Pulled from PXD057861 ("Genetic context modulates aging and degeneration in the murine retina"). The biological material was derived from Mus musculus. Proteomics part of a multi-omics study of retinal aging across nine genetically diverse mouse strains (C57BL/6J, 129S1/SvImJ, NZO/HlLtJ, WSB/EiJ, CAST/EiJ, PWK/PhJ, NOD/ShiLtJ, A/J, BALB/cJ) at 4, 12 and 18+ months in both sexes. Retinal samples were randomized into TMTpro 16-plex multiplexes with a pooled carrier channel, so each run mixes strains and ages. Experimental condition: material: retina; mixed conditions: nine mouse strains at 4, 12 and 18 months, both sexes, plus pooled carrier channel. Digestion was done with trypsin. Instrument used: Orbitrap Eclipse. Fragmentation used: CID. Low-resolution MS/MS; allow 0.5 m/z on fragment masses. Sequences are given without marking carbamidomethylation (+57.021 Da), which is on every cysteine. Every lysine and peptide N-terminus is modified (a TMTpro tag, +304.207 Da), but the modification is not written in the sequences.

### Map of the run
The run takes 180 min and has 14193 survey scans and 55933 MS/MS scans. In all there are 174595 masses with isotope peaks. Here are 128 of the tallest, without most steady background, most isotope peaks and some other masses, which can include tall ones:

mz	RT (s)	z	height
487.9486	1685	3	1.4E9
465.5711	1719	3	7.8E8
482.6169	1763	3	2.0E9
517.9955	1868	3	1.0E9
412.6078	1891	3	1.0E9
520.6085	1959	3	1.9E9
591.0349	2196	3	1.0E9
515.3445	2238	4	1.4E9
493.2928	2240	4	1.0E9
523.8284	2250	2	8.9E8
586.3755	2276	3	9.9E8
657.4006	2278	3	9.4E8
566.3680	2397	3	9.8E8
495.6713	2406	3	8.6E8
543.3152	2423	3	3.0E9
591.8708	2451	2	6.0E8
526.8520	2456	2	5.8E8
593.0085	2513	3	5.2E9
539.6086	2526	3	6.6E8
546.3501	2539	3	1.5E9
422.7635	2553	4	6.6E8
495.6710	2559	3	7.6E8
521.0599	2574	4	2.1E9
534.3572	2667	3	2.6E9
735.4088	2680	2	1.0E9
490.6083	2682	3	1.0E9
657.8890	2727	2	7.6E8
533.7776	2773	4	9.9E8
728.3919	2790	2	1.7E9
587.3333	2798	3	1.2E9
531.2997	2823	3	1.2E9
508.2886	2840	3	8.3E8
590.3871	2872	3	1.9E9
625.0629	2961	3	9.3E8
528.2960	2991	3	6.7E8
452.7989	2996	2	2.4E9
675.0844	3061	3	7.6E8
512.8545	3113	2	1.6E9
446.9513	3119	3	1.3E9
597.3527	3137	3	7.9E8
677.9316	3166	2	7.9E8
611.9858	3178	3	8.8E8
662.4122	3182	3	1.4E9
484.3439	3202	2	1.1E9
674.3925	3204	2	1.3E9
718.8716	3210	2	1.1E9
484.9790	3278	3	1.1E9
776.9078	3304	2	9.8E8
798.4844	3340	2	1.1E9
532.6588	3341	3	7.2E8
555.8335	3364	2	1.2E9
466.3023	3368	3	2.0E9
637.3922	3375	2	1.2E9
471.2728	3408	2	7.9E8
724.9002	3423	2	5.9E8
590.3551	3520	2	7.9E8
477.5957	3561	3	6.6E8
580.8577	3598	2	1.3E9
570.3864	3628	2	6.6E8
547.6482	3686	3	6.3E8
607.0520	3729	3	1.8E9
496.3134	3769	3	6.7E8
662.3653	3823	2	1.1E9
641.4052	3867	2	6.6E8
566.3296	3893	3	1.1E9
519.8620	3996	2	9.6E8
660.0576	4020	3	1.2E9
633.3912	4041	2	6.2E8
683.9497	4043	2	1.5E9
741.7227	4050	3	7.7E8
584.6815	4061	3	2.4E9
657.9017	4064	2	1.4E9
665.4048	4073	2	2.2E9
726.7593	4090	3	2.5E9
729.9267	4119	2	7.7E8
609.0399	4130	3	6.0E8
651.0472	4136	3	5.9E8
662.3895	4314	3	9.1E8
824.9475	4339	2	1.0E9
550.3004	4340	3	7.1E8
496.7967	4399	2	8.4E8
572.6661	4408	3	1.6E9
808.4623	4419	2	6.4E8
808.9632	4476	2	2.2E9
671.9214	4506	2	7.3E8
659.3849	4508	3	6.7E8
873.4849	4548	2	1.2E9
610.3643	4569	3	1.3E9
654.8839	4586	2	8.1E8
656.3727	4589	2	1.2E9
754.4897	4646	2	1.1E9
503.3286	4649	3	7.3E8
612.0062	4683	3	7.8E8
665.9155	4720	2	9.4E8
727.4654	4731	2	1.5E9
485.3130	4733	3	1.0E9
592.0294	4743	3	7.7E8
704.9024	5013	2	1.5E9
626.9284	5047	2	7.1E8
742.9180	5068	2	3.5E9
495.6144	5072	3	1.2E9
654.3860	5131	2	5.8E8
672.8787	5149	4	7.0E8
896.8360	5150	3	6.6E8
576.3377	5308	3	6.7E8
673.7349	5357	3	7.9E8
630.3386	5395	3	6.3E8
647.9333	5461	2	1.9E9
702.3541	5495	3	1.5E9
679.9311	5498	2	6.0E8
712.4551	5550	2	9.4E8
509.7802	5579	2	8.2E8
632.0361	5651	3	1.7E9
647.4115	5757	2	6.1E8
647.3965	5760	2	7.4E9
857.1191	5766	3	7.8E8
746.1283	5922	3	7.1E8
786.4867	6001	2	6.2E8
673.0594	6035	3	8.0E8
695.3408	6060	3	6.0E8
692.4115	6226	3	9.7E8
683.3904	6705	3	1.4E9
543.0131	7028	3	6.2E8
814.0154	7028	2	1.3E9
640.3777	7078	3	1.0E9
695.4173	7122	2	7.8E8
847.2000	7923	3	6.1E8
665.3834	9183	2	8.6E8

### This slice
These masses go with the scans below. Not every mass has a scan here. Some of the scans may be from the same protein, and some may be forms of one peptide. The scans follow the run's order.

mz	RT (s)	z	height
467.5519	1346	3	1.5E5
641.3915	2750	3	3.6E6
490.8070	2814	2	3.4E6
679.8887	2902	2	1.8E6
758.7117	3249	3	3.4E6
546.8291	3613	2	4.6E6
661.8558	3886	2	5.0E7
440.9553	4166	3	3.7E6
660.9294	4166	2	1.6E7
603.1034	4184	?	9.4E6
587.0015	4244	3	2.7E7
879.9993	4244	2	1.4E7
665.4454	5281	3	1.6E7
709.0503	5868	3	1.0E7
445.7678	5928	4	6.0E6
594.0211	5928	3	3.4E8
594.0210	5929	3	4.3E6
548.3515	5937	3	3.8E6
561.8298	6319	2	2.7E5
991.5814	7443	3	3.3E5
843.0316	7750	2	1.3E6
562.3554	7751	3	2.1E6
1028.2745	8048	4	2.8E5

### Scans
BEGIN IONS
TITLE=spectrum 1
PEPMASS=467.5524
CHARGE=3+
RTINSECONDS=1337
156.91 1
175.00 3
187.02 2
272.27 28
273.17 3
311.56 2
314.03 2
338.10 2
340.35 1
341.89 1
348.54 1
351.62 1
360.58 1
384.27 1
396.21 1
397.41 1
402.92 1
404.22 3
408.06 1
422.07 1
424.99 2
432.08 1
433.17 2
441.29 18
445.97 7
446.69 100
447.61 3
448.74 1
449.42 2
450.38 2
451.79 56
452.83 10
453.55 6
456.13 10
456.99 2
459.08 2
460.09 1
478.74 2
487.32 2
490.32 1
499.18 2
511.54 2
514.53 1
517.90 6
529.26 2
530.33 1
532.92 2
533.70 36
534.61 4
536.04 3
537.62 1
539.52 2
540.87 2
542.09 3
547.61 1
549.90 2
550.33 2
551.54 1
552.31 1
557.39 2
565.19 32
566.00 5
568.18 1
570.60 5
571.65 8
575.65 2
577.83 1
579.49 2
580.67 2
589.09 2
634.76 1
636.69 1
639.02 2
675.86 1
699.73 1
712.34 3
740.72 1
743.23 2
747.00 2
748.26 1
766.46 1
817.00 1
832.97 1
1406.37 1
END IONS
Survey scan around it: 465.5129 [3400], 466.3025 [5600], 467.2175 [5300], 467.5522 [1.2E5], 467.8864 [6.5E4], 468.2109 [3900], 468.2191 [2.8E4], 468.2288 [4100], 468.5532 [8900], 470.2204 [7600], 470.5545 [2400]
Likeliest peptide: unidentified

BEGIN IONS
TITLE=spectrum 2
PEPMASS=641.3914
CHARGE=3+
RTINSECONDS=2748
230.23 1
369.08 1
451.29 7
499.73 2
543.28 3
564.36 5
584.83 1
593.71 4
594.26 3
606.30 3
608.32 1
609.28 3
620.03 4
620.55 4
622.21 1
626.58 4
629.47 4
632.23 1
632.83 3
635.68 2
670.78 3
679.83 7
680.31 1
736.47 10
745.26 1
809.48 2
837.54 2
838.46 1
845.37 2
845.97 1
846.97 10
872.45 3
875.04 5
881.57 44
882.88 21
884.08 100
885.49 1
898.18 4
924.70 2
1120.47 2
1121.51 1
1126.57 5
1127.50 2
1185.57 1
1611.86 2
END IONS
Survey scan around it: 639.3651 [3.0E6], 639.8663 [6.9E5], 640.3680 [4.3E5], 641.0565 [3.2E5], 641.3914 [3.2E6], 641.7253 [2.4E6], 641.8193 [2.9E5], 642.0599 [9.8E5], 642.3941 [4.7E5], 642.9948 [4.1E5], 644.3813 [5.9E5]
Likeliest peptide: KTCSTTALK
Estimated confidence: high
Source protein: Heterochromatin protein 1-binding protein 3 (Hp1bp3, Q3TEA8)
Fragment matches:
451.29: y1+
499.73: b3++
564.36: y2+
594.26: b5++
670.78: b7-H2O++
679.83: b7++
736.47: y4+ or b8++
837.54: y5+
924.70: y6+
1185.57: y8+

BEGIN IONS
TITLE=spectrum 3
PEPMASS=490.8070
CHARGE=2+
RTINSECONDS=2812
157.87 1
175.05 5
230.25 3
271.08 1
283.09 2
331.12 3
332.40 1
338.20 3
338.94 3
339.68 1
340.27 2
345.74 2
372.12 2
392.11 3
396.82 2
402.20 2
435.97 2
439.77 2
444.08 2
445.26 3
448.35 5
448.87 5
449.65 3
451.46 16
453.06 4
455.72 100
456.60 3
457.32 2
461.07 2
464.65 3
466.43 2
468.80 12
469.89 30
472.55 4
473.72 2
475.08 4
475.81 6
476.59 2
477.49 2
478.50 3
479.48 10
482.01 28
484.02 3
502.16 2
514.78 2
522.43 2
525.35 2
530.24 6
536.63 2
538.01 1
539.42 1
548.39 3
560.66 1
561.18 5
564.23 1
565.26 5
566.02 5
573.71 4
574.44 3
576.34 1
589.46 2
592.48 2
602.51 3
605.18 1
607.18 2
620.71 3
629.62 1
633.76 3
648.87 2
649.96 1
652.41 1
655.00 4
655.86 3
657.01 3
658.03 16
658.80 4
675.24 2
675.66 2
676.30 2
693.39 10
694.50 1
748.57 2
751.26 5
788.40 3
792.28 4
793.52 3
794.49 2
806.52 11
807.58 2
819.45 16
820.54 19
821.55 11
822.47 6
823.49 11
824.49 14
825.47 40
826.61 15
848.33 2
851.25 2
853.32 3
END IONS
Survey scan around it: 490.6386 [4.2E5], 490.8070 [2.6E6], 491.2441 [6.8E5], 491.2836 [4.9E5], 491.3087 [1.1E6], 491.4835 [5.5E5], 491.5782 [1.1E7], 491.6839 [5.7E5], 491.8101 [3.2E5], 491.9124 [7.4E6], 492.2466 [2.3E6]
Likeliest peptide: unidentified

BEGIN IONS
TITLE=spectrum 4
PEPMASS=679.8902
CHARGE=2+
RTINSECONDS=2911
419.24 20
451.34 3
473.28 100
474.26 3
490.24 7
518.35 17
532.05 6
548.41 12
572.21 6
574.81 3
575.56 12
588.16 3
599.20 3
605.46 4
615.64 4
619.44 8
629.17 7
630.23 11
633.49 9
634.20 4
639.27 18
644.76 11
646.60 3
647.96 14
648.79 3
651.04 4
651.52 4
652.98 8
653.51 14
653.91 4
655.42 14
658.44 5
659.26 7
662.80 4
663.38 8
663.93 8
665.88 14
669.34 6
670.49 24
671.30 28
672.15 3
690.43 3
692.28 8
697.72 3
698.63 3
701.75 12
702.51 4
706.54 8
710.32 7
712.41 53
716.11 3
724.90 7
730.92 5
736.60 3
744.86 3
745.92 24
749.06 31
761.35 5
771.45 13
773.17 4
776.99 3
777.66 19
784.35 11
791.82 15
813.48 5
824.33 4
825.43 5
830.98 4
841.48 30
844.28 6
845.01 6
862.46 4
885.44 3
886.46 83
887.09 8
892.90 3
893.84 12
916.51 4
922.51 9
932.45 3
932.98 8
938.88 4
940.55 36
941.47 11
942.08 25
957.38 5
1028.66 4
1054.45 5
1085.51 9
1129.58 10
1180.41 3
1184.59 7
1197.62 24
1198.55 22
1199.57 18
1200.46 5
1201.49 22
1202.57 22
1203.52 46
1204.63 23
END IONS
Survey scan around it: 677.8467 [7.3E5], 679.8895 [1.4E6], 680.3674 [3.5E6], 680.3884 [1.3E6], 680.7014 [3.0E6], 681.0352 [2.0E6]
Likeliest peptide: NVGPVDAQVR
Estimated confidence: very high
Source protein: DnaJ homolog subfamily C member 24 (Dnajc24, Q91ZF0)
Fragment matches:
419.24: b1+
473.28: y4+
474.26: y4+ isotope
490.24: a2+
518.35: b2+
655.42: b4-NH3+
669.34: y6-H2O+
771.45: b5+
784.35: y7+
841.48: y8+
886.46: b6+
922.51: y9-H2O+
940.55: y9+
941.47: y9+ isotope
1085.51: b8+
1184.59: b9+

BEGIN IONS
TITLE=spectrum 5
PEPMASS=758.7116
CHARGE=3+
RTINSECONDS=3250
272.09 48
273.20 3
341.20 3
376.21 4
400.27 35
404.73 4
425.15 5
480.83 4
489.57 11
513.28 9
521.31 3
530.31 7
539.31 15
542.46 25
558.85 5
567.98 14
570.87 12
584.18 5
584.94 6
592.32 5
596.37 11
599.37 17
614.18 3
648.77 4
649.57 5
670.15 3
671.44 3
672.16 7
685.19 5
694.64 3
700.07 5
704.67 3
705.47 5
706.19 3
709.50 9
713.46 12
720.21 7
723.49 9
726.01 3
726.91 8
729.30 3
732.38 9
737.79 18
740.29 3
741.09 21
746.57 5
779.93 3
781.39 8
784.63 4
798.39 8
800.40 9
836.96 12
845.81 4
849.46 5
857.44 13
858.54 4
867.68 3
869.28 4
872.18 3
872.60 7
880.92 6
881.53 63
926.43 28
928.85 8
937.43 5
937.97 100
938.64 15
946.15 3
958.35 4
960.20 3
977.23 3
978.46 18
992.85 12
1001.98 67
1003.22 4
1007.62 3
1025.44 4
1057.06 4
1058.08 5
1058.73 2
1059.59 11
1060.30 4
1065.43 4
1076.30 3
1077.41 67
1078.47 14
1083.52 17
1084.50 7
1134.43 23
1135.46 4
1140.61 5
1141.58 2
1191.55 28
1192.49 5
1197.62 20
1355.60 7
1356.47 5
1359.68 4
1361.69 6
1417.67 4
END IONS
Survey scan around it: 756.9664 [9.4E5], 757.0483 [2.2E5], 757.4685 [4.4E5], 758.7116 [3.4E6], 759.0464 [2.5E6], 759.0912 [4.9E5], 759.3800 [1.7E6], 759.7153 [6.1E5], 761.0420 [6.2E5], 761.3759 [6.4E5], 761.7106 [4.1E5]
Likeliest peptide: ASEQEEVGGPEGSEALQPR
Estimated confidence: very high
Source protein: Nucleolar protein 3 (Nol3, Q9D1X0)
Fragment matches:
272.09: y2+
376.21: b1+
400.27: y3+
513.28: y4+
539.31: b7++
542.46: y10++
567.98: b8++
570.87: y11++
592.32: b3+
596.37: b9++
599.37: y12++
648.77: y13++
709.50: b11++
713.46: y6+ or y14++
737.79: b12++
800.40: y7+
836.96: b14-H2O++
849.46: b5+
857.44: y8+
858.54: y8+ isotope
881.53: b15++
928.85: b16-H2O++
937.97: b16++
978.46: b6+
1001.98: b17++
1059.59: b7-H2O+
1077.41: b7+
1078.47: b7+ isotope
1083.52: y10+
1084.50: y10+ isotope
1134.43: b8+
1135.46: b8+ isotope
1140.61: y11+
1141.58: y11+ isotope
1191.55: b9+
1192.49: b9+ isotope
1197.62: y12+
1417.67: b11+

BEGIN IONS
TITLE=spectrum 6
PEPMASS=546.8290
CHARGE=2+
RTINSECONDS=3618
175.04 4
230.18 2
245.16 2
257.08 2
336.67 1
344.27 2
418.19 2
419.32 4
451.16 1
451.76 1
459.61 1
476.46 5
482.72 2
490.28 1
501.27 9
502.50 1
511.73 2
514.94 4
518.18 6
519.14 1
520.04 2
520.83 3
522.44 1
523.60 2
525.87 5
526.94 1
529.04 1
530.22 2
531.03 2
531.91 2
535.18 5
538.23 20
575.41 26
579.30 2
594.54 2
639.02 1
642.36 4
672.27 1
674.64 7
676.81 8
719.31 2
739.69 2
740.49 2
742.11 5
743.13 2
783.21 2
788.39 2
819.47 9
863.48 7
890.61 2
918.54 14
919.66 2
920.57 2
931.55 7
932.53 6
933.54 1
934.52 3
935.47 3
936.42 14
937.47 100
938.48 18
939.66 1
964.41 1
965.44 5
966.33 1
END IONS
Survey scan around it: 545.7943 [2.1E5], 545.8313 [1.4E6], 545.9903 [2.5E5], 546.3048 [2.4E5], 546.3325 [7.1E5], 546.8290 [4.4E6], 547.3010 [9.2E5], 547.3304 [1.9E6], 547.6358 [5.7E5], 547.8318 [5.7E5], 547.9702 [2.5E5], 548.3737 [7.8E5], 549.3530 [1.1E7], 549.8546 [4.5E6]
Likeliest peptide: NGVPFVR
Estimated confidence: very high
Source protein: Fructose-bisphosphate aldolase C (Aldoc, P05063)
Fragment matches:
175.04: y1+
419.32: b1+
476.46: b2+
501.27: y4-NH3+
575.41: b3+
819.47: b5+
918.54: b6+
919.66: b6+ isotope

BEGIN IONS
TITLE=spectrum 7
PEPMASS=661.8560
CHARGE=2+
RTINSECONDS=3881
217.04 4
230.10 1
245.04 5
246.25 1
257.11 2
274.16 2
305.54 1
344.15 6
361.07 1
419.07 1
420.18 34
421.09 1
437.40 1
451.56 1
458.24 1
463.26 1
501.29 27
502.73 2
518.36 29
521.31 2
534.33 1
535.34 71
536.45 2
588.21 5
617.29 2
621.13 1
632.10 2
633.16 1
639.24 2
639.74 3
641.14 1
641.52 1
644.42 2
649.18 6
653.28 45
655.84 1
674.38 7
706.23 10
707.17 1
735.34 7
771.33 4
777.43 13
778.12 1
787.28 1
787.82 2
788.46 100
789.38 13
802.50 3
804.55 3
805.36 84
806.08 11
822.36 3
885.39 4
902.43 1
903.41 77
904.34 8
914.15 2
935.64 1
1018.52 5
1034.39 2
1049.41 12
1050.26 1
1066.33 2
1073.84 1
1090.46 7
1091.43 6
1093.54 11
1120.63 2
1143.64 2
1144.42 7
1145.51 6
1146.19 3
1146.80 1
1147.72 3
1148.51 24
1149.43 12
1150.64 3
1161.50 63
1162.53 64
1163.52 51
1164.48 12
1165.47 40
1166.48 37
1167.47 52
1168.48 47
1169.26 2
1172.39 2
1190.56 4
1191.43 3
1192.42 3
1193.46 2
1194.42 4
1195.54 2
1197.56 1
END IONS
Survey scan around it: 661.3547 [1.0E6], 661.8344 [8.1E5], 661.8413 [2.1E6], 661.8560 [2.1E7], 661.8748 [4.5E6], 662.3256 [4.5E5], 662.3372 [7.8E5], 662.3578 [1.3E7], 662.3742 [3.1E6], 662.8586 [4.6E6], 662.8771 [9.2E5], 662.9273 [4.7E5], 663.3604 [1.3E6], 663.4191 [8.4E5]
Against scan 6, this peptide measures about 230.05 Da heavier. Moved by the same mass: scan 6's b1+ to 649.18 (b3+ here), b2+ to 706.23 (b4+ here), b3+ to 805.36 (b5+ here), b5+ to 1049.41 (b7+ here), b6+ to 1148.51 (b8+ here).
Likeliest peptide: DDNGVPFVR
Estimated confidence: very high
Source protein: Fructose-bisphosphate aldolase C (Aldoc, P05063)
Fragment matches:
420.18: b1+
421.09: b1+ isotope
501.29: y4-NH3+
518.36: y4+
535.34: b2+
536.45: b2+ isotope
649.18: b3+
653.28: p-H2O++
674.38: y6+
706.23: b4+
707.17: b4+ isotope
771.33: y7-NH3+
777.43: a5+
788.46: y7+
789.38: y7+ isotope
805.36: b5+
903.41: y8+
904.34: y8+ isotope
1049.41: b7+
1050.26: b7+ isotope
1148.51: b8+
1149.43: b8+ isotope

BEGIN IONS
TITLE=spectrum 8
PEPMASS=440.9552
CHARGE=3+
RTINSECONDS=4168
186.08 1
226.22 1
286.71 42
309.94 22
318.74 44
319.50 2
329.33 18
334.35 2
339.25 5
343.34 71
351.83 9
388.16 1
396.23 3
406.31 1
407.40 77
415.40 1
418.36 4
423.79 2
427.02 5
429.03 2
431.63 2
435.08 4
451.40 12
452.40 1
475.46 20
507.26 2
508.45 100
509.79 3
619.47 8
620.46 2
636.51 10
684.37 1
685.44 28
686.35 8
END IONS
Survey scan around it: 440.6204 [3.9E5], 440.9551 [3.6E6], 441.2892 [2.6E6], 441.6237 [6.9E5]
Likeliest peptide: LGPLQGK
Estimated confidence: very high
Source protein: Protein unc-119 homolog A (Unc119, Q9Z2R6)
Fragment matches:
318.74: y3++
334.35: b4-H2O++
343.34: b4++
407.40: b5++
418.36: b1+
423.79: y5++
427.02: b6-H2O++
435.08: p-H2O+++
451.40: y1+
452.40: y1+ isotope
475.46: b2+
508.45: y2+
619.47: y3-NH3+
620.46: y3-NH3+ isotope
636.51: y3+
685.44: b4+
686.35: b4+ isotope

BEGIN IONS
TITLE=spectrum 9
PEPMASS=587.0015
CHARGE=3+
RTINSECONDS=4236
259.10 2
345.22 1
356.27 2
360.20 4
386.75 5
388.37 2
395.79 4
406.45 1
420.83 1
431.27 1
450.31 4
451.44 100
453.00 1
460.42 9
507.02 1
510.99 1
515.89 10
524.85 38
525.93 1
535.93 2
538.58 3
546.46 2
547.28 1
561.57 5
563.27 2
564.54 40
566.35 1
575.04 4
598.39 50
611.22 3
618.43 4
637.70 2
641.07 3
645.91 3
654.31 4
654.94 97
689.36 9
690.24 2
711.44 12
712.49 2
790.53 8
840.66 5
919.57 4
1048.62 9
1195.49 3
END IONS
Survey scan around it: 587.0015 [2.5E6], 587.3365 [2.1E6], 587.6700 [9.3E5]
Likeliest peptide: NAGAATEEFIK
Estimated confidence: very high
Source protein: Fructose-bisphosphate aldolase C (Aldoc, P05063)
Fragment matches:
356.27: y3++
386.75: b6-H2O++
395.79: b6++
451.44: y1+
460.42: b7++
515.89: b8-H2O++
524.85: b8++
546.46: y2-H2O+
547.28: y2-H2O+ isotope
564.54: y2+
598.39: b9++
618.43: b4+
645.91: b10-H2O++
654.94: b10++
689.36: b5+
690.24: b5+ isotope
711.44: y3+
712.49: y3+ isotope
790.53: b6+
840.66: y4+
919.57: b7+
1048.62: b8+

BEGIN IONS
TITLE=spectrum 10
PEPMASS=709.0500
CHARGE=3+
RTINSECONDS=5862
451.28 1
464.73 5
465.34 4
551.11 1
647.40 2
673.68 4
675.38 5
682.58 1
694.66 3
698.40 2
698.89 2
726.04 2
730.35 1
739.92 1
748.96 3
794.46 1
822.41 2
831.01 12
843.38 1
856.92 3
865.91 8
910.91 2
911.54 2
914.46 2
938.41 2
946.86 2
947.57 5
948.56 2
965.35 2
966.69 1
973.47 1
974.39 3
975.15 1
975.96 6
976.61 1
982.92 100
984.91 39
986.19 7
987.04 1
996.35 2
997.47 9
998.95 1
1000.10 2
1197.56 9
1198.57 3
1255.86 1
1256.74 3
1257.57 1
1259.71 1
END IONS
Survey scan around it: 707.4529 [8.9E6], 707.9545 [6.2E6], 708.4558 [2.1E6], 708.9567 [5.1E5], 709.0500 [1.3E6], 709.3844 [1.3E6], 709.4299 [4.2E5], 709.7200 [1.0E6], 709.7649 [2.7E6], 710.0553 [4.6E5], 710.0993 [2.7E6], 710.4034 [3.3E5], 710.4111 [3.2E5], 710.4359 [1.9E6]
Likeliest peptide: CPLPRPWALTFSYGR
Estimated confidence: very high
Source protein: Fructose-bisphosphate aldolase C (Aldoc, P05063)
Fragment matches:
464.73: b5++
647.40: a3+
675.38: b3+
698.40: b9++
748.96: b10++
831.01: y14++
856.92: b12-H2O++
865.91: b12++
911.54: b5-NH3+
947.57: b13++
975.96: b14++
997.47: a6+
1197.56: y10+
1198.57: y10+ isotope

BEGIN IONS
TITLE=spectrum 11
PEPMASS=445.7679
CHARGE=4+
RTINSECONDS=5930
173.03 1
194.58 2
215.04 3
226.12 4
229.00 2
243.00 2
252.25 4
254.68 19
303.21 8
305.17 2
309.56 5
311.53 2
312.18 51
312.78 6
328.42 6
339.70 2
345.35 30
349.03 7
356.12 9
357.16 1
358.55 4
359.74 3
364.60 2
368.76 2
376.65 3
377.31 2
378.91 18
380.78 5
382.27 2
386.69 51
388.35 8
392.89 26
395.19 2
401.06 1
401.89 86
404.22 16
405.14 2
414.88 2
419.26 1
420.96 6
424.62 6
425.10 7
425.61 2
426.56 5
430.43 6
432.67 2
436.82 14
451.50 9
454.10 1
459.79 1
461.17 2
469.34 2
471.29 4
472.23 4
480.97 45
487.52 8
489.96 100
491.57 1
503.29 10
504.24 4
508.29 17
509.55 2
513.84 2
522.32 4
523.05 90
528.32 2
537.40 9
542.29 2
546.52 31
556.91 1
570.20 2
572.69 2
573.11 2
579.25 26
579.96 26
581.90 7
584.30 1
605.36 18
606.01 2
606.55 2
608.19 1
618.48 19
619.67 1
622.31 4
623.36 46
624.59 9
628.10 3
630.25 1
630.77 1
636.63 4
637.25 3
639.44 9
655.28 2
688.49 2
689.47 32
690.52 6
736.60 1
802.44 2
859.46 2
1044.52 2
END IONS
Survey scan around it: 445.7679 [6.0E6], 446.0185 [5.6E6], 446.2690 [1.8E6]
Likeliest peptide: VVDALGNAIDGK
Estimated confidence: very high
Source protein: ATP synthase F(1) complex subunit alpha, mitochondrial (Atp5f1a, Q03265)
Fragment matches:
254.68: y2++
312.18: y3++
345.35: b4++
401.89: b5++
404.22: b1+
405.14: b1+ isotope
430.43: b6++
451.50: y1+
480.97: y7-H2O++
487.52: b7++
489.96: y7++
503.29: b2+
504.24: b2+ isotope
508.29: y2+
523.05: b8++
537.40: y8-H2O++
546.52: y8++
579.25: b9++
581.90: y9++
605.36: y3-H2O+
618.48: b3+
619.67: b3+ isotope
623.36: y3+
639.44: y10++

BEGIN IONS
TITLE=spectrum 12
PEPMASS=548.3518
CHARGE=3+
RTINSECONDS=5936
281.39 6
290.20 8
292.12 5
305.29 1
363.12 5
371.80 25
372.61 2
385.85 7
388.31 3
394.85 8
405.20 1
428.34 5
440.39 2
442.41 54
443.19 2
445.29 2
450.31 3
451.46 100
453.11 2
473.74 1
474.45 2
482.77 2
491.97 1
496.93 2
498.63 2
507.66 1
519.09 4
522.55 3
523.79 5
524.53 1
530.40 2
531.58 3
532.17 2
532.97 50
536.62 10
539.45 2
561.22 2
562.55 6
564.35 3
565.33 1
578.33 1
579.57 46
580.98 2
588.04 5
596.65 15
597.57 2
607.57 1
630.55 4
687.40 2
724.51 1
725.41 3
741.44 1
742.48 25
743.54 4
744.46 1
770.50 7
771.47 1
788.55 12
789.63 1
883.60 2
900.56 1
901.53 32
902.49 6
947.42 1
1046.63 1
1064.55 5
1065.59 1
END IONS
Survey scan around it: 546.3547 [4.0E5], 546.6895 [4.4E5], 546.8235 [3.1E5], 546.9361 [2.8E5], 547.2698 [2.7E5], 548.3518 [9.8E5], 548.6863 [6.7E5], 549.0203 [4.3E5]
Likeliest peptide: LLVGTLYQK
Estimated confidence: very high
Source protein: Serum paraoxonase/arylesterase 2 (Pon2, Q62086)
Fragment matches:
290.20: y2++
371.80: y3++
385.85: b5-H2O++
394.85: b5++
428.34: y4++
442.41: b6-H2O++
451.46: y1+ or b6++
531.58: b2+
532.97: b7++
579.57: y2+
588.04: b8-H2O++
596.65: b8++
630.55: b3+
725.41: y3-NH3+
742.48: y3+
743.54: y3+ isotope
770.50: b5-H2O+
771.47: b5-H2O+ isotope
788.55: b5+
789.63: b5+ isotope
883.60: b6-H2O+
901.53: b6+
902.49: b6+ isotope
1064.55: b7+
1065.59: b7+ isotope

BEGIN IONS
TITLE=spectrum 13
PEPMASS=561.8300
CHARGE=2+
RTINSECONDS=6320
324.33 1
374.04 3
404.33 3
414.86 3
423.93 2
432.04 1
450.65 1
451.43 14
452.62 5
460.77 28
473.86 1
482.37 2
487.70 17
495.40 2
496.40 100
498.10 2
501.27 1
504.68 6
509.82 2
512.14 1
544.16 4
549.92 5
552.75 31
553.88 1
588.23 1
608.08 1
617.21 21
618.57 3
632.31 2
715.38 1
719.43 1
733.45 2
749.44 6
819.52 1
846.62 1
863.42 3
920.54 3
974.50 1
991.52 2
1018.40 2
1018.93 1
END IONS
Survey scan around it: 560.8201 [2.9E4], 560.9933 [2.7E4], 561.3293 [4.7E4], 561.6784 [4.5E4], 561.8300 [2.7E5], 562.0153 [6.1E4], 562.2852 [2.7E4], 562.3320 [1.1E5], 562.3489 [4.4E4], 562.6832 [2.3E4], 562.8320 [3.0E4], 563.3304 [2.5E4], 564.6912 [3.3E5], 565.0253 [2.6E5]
Likeliest peptide: VTLMNGAL
Estimated confidence: very high
Source protein: Sodium- and chloride-dependent taurine transporter (Slc6a6, O35316)
Fragment matches:
374.04: y4+
404.33: b1+
552.75: p-H2O++
618.57: b3+
749.44: b4+
863.42: b5+
920.54: b6+
991.52: b7+

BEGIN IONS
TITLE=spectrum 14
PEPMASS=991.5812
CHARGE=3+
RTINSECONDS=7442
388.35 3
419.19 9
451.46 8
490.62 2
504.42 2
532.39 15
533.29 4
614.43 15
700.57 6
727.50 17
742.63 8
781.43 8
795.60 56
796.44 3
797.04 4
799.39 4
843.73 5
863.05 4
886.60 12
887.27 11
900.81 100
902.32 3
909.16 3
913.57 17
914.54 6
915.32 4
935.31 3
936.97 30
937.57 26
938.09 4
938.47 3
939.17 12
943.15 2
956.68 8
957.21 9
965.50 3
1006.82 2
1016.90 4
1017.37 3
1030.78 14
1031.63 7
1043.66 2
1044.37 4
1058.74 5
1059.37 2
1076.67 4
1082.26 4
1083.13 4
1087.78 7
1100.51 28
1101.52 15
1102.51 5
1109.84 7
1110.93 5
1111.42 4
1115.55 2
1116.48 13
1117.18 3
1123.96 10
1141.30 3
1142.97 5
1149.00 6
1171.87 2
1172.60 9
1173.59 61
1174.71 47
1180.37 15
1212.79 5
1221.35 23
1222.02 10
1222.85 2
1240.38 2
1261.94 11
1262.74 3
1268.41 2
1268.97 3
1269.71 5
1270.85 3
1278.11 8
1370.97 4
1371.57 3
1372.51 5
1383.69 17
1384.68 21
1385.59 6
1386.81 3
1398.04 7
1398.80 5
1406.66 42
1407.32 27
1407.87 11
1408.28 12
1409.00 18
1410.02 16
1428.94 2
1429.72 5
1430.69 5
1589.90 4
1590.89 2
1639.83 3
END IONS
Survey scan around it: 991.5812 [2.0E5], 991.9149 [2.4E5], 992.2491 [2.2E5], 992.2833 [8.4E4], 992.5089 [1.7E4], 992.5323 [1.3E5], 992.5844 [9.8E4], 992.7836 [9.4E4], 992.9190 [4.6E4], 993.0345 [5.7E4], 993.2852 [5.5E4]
Likeliest peptide: NLPLGWDGKPIPYWLYK
Estimated confidence: very high
Source protein: Splicing factor 3A subunit 3 (Sf3a3, Q9D554)
Fragment matches:
419.19: b1+
451.46: y1+
504.42: a2+
532.39: b2+
533.29: b2+ isotope
614.43: y2+
727.50: y3+
742.63: b4+
795.60: b9++
900.81: b11++
913.57: y4+
914.54: y4+ isotope
936.97: y10++
1030.78: b13++
1076.67: y5+
1087.78: y12++
1100.51: b7+
1101.52: b7+ isotope
1116.48: y13++
1123.96: b14++
1172.60: y14++
1173.59: y6+
1174.71: y6+ isotope
1180.37: b15++
1221.35: y15++
1261.94: b16++
1278.11: y16++
1383.69: y8+
1589.90: b9+
1590.89: b9+ isotope

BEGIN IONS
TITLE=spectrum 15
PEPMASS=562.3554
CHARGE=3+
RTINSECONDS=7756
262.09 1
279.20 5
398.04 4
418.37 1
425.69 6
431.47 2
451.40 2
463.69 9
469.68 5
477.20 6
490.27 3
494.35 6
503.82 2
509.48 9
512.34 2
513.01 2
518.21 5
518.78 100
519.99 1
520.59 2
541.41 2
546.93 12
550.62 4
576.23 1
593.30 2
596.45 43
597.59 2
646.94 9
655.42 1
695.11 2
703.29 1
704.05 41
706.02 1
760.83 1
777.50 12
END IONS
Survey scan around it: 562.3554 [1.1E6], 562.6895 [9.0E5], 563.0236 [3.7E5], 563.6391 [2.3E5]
Likeliest peptide: LKEIVTNFL
Estimated confidence: very high
Source protein: ATP synthase F(1) complex subunit alpha, mitochondrial (Atp5f1a, Q03265)
Fragment matches:
279.20: y2+
477.20: y4-NH3+
490.27: b3++
494.35: y4+
546.93: b4++
593.30: y5+
596.45: b5++
646.94: b6++
704.05: b7++
777.50: b8++

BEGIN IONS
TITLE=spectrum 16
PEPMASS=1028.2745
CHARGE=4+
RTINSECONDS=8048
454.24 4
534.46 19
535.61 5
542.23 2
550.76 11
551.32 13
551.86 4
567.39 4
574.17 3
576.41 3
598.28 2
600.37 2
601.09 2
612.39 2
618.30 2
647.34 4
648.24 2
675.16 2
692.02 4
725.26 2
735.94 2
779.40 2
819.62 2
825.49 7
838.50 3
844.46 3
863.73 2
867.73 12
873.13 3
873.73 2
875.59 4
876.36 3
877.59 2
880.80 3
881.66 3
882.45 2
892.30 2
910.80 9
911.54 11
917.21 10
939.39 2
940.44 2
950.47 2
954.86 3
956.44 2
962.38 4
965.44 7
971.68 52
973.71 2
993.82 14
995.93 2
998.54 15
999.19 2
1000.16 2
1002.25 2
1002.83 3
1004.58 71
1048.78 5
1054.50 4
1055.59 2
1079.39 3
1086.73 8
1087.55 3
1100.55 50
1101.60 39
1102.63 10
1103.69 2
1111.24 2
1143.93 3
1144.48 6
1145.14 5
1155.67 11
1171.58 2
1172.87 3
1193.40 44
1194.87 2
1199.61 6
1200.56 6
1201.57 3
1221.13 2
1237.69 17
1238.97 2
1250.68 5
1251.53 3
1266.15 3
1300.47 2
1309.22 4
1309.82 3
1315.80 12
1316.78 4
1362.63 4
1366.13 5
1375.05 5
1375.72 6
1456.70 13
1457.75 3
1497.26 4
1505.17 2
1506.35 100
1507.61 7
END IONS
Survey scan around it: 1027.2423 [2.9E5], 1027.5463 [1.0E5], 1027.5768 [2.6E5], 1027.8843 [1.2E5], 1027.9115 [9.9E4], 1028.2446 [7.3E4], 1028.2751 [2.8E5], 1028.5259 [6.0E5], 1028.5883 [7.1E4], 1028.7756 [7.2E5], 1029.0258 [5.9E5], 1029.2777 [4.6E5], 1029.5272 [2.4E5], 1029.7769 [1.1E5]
Likeliest peptide: LVYVCDPVMGDKWN[Deamidated]GEGSMYVPQDLLPVYR
Estimated confidence: very high
Source protein: Pyridoxal kinase (Pdxk, Q8K183)
Fragment matches:
534.46: y4+
535.61: y4+ isotope
550.76: y9++
647.34: y5+
648.24: y5+ isotope
779.40: b4+
910.80: y21+++
911.54: a5+
993.82: b12++
1086.73: b13++
1100.55: y9+
1101.60: y9+ isotope
1199.61: y10+
1250.68: b8+
1251.53: b8+ isotope
1309.22: b18++
1362.63: y11+
1456.70: b20++

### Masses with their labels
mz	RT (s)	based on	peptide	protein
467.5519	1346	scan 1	not assigned	-
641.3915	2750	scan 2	KTCSTTALK	Hp1bp3
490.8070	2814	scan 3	not assigned	-
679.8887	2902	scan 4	NVGPVDAQVR	Dnajc24
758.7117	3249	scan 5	ASEQEEVGGPEGSEALQPR	Nol3
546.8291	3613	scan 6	NGVPFVR	Aldoc
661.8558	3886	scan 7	DDNGVPFVR	Aldoc
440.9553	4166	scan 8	LGPLQGK	Unc119
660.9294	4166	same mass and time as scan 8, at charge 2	LGPLQGK	Unc119
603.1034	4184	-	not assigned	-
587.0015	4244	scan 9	NAGAATEEFIK	Aldoc
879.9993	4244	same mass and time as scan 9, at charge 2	NAGAATEEFIK	Aldoc
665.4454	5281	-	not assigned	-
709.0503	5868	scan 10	CPLPRPWALTFSYGR	Aldoc
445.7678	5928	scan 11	VVDALGNAIDGK	Atp5f1a
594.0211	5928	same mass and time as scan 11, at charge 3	VVDALGNAIDGK	Atp5f1a
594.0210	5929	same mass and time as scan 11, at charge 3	VVDALGNAIDGK	Atp5f1a
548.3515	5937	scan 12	LLVGTLYQK	Pon2
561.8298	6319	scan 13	VTLMNGAL	Slc6a6
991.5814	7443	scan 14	NLPLGWDGKPIPYWLYK	Sf3a3
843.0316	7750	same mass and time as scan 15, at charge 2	LKEIVTNFL	Atp5f1a
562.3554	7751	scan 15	LKEIVTNFL	Atp5f1a
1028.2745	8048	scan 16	LVYVCDPVMGDKWN[Deamidated]GEGSMYVPQDLLPVYR	Pdxk

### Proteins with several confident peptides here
- Scans 6, 7, 9 and 10: 4 peptides of Fructose-bisphosphate aldolase C (Aldoc, P05063). These scans cover residues 88-96, 290-304 and 320-330 of its 363 residues.
- Scans 11 and 15: 2 peptides of ATP synthase F(1) complex subunit alpha, mitochondrial (Atp5f1a, Q03265). These scans cover residues 150-161 and 540-548 of its 553 residues.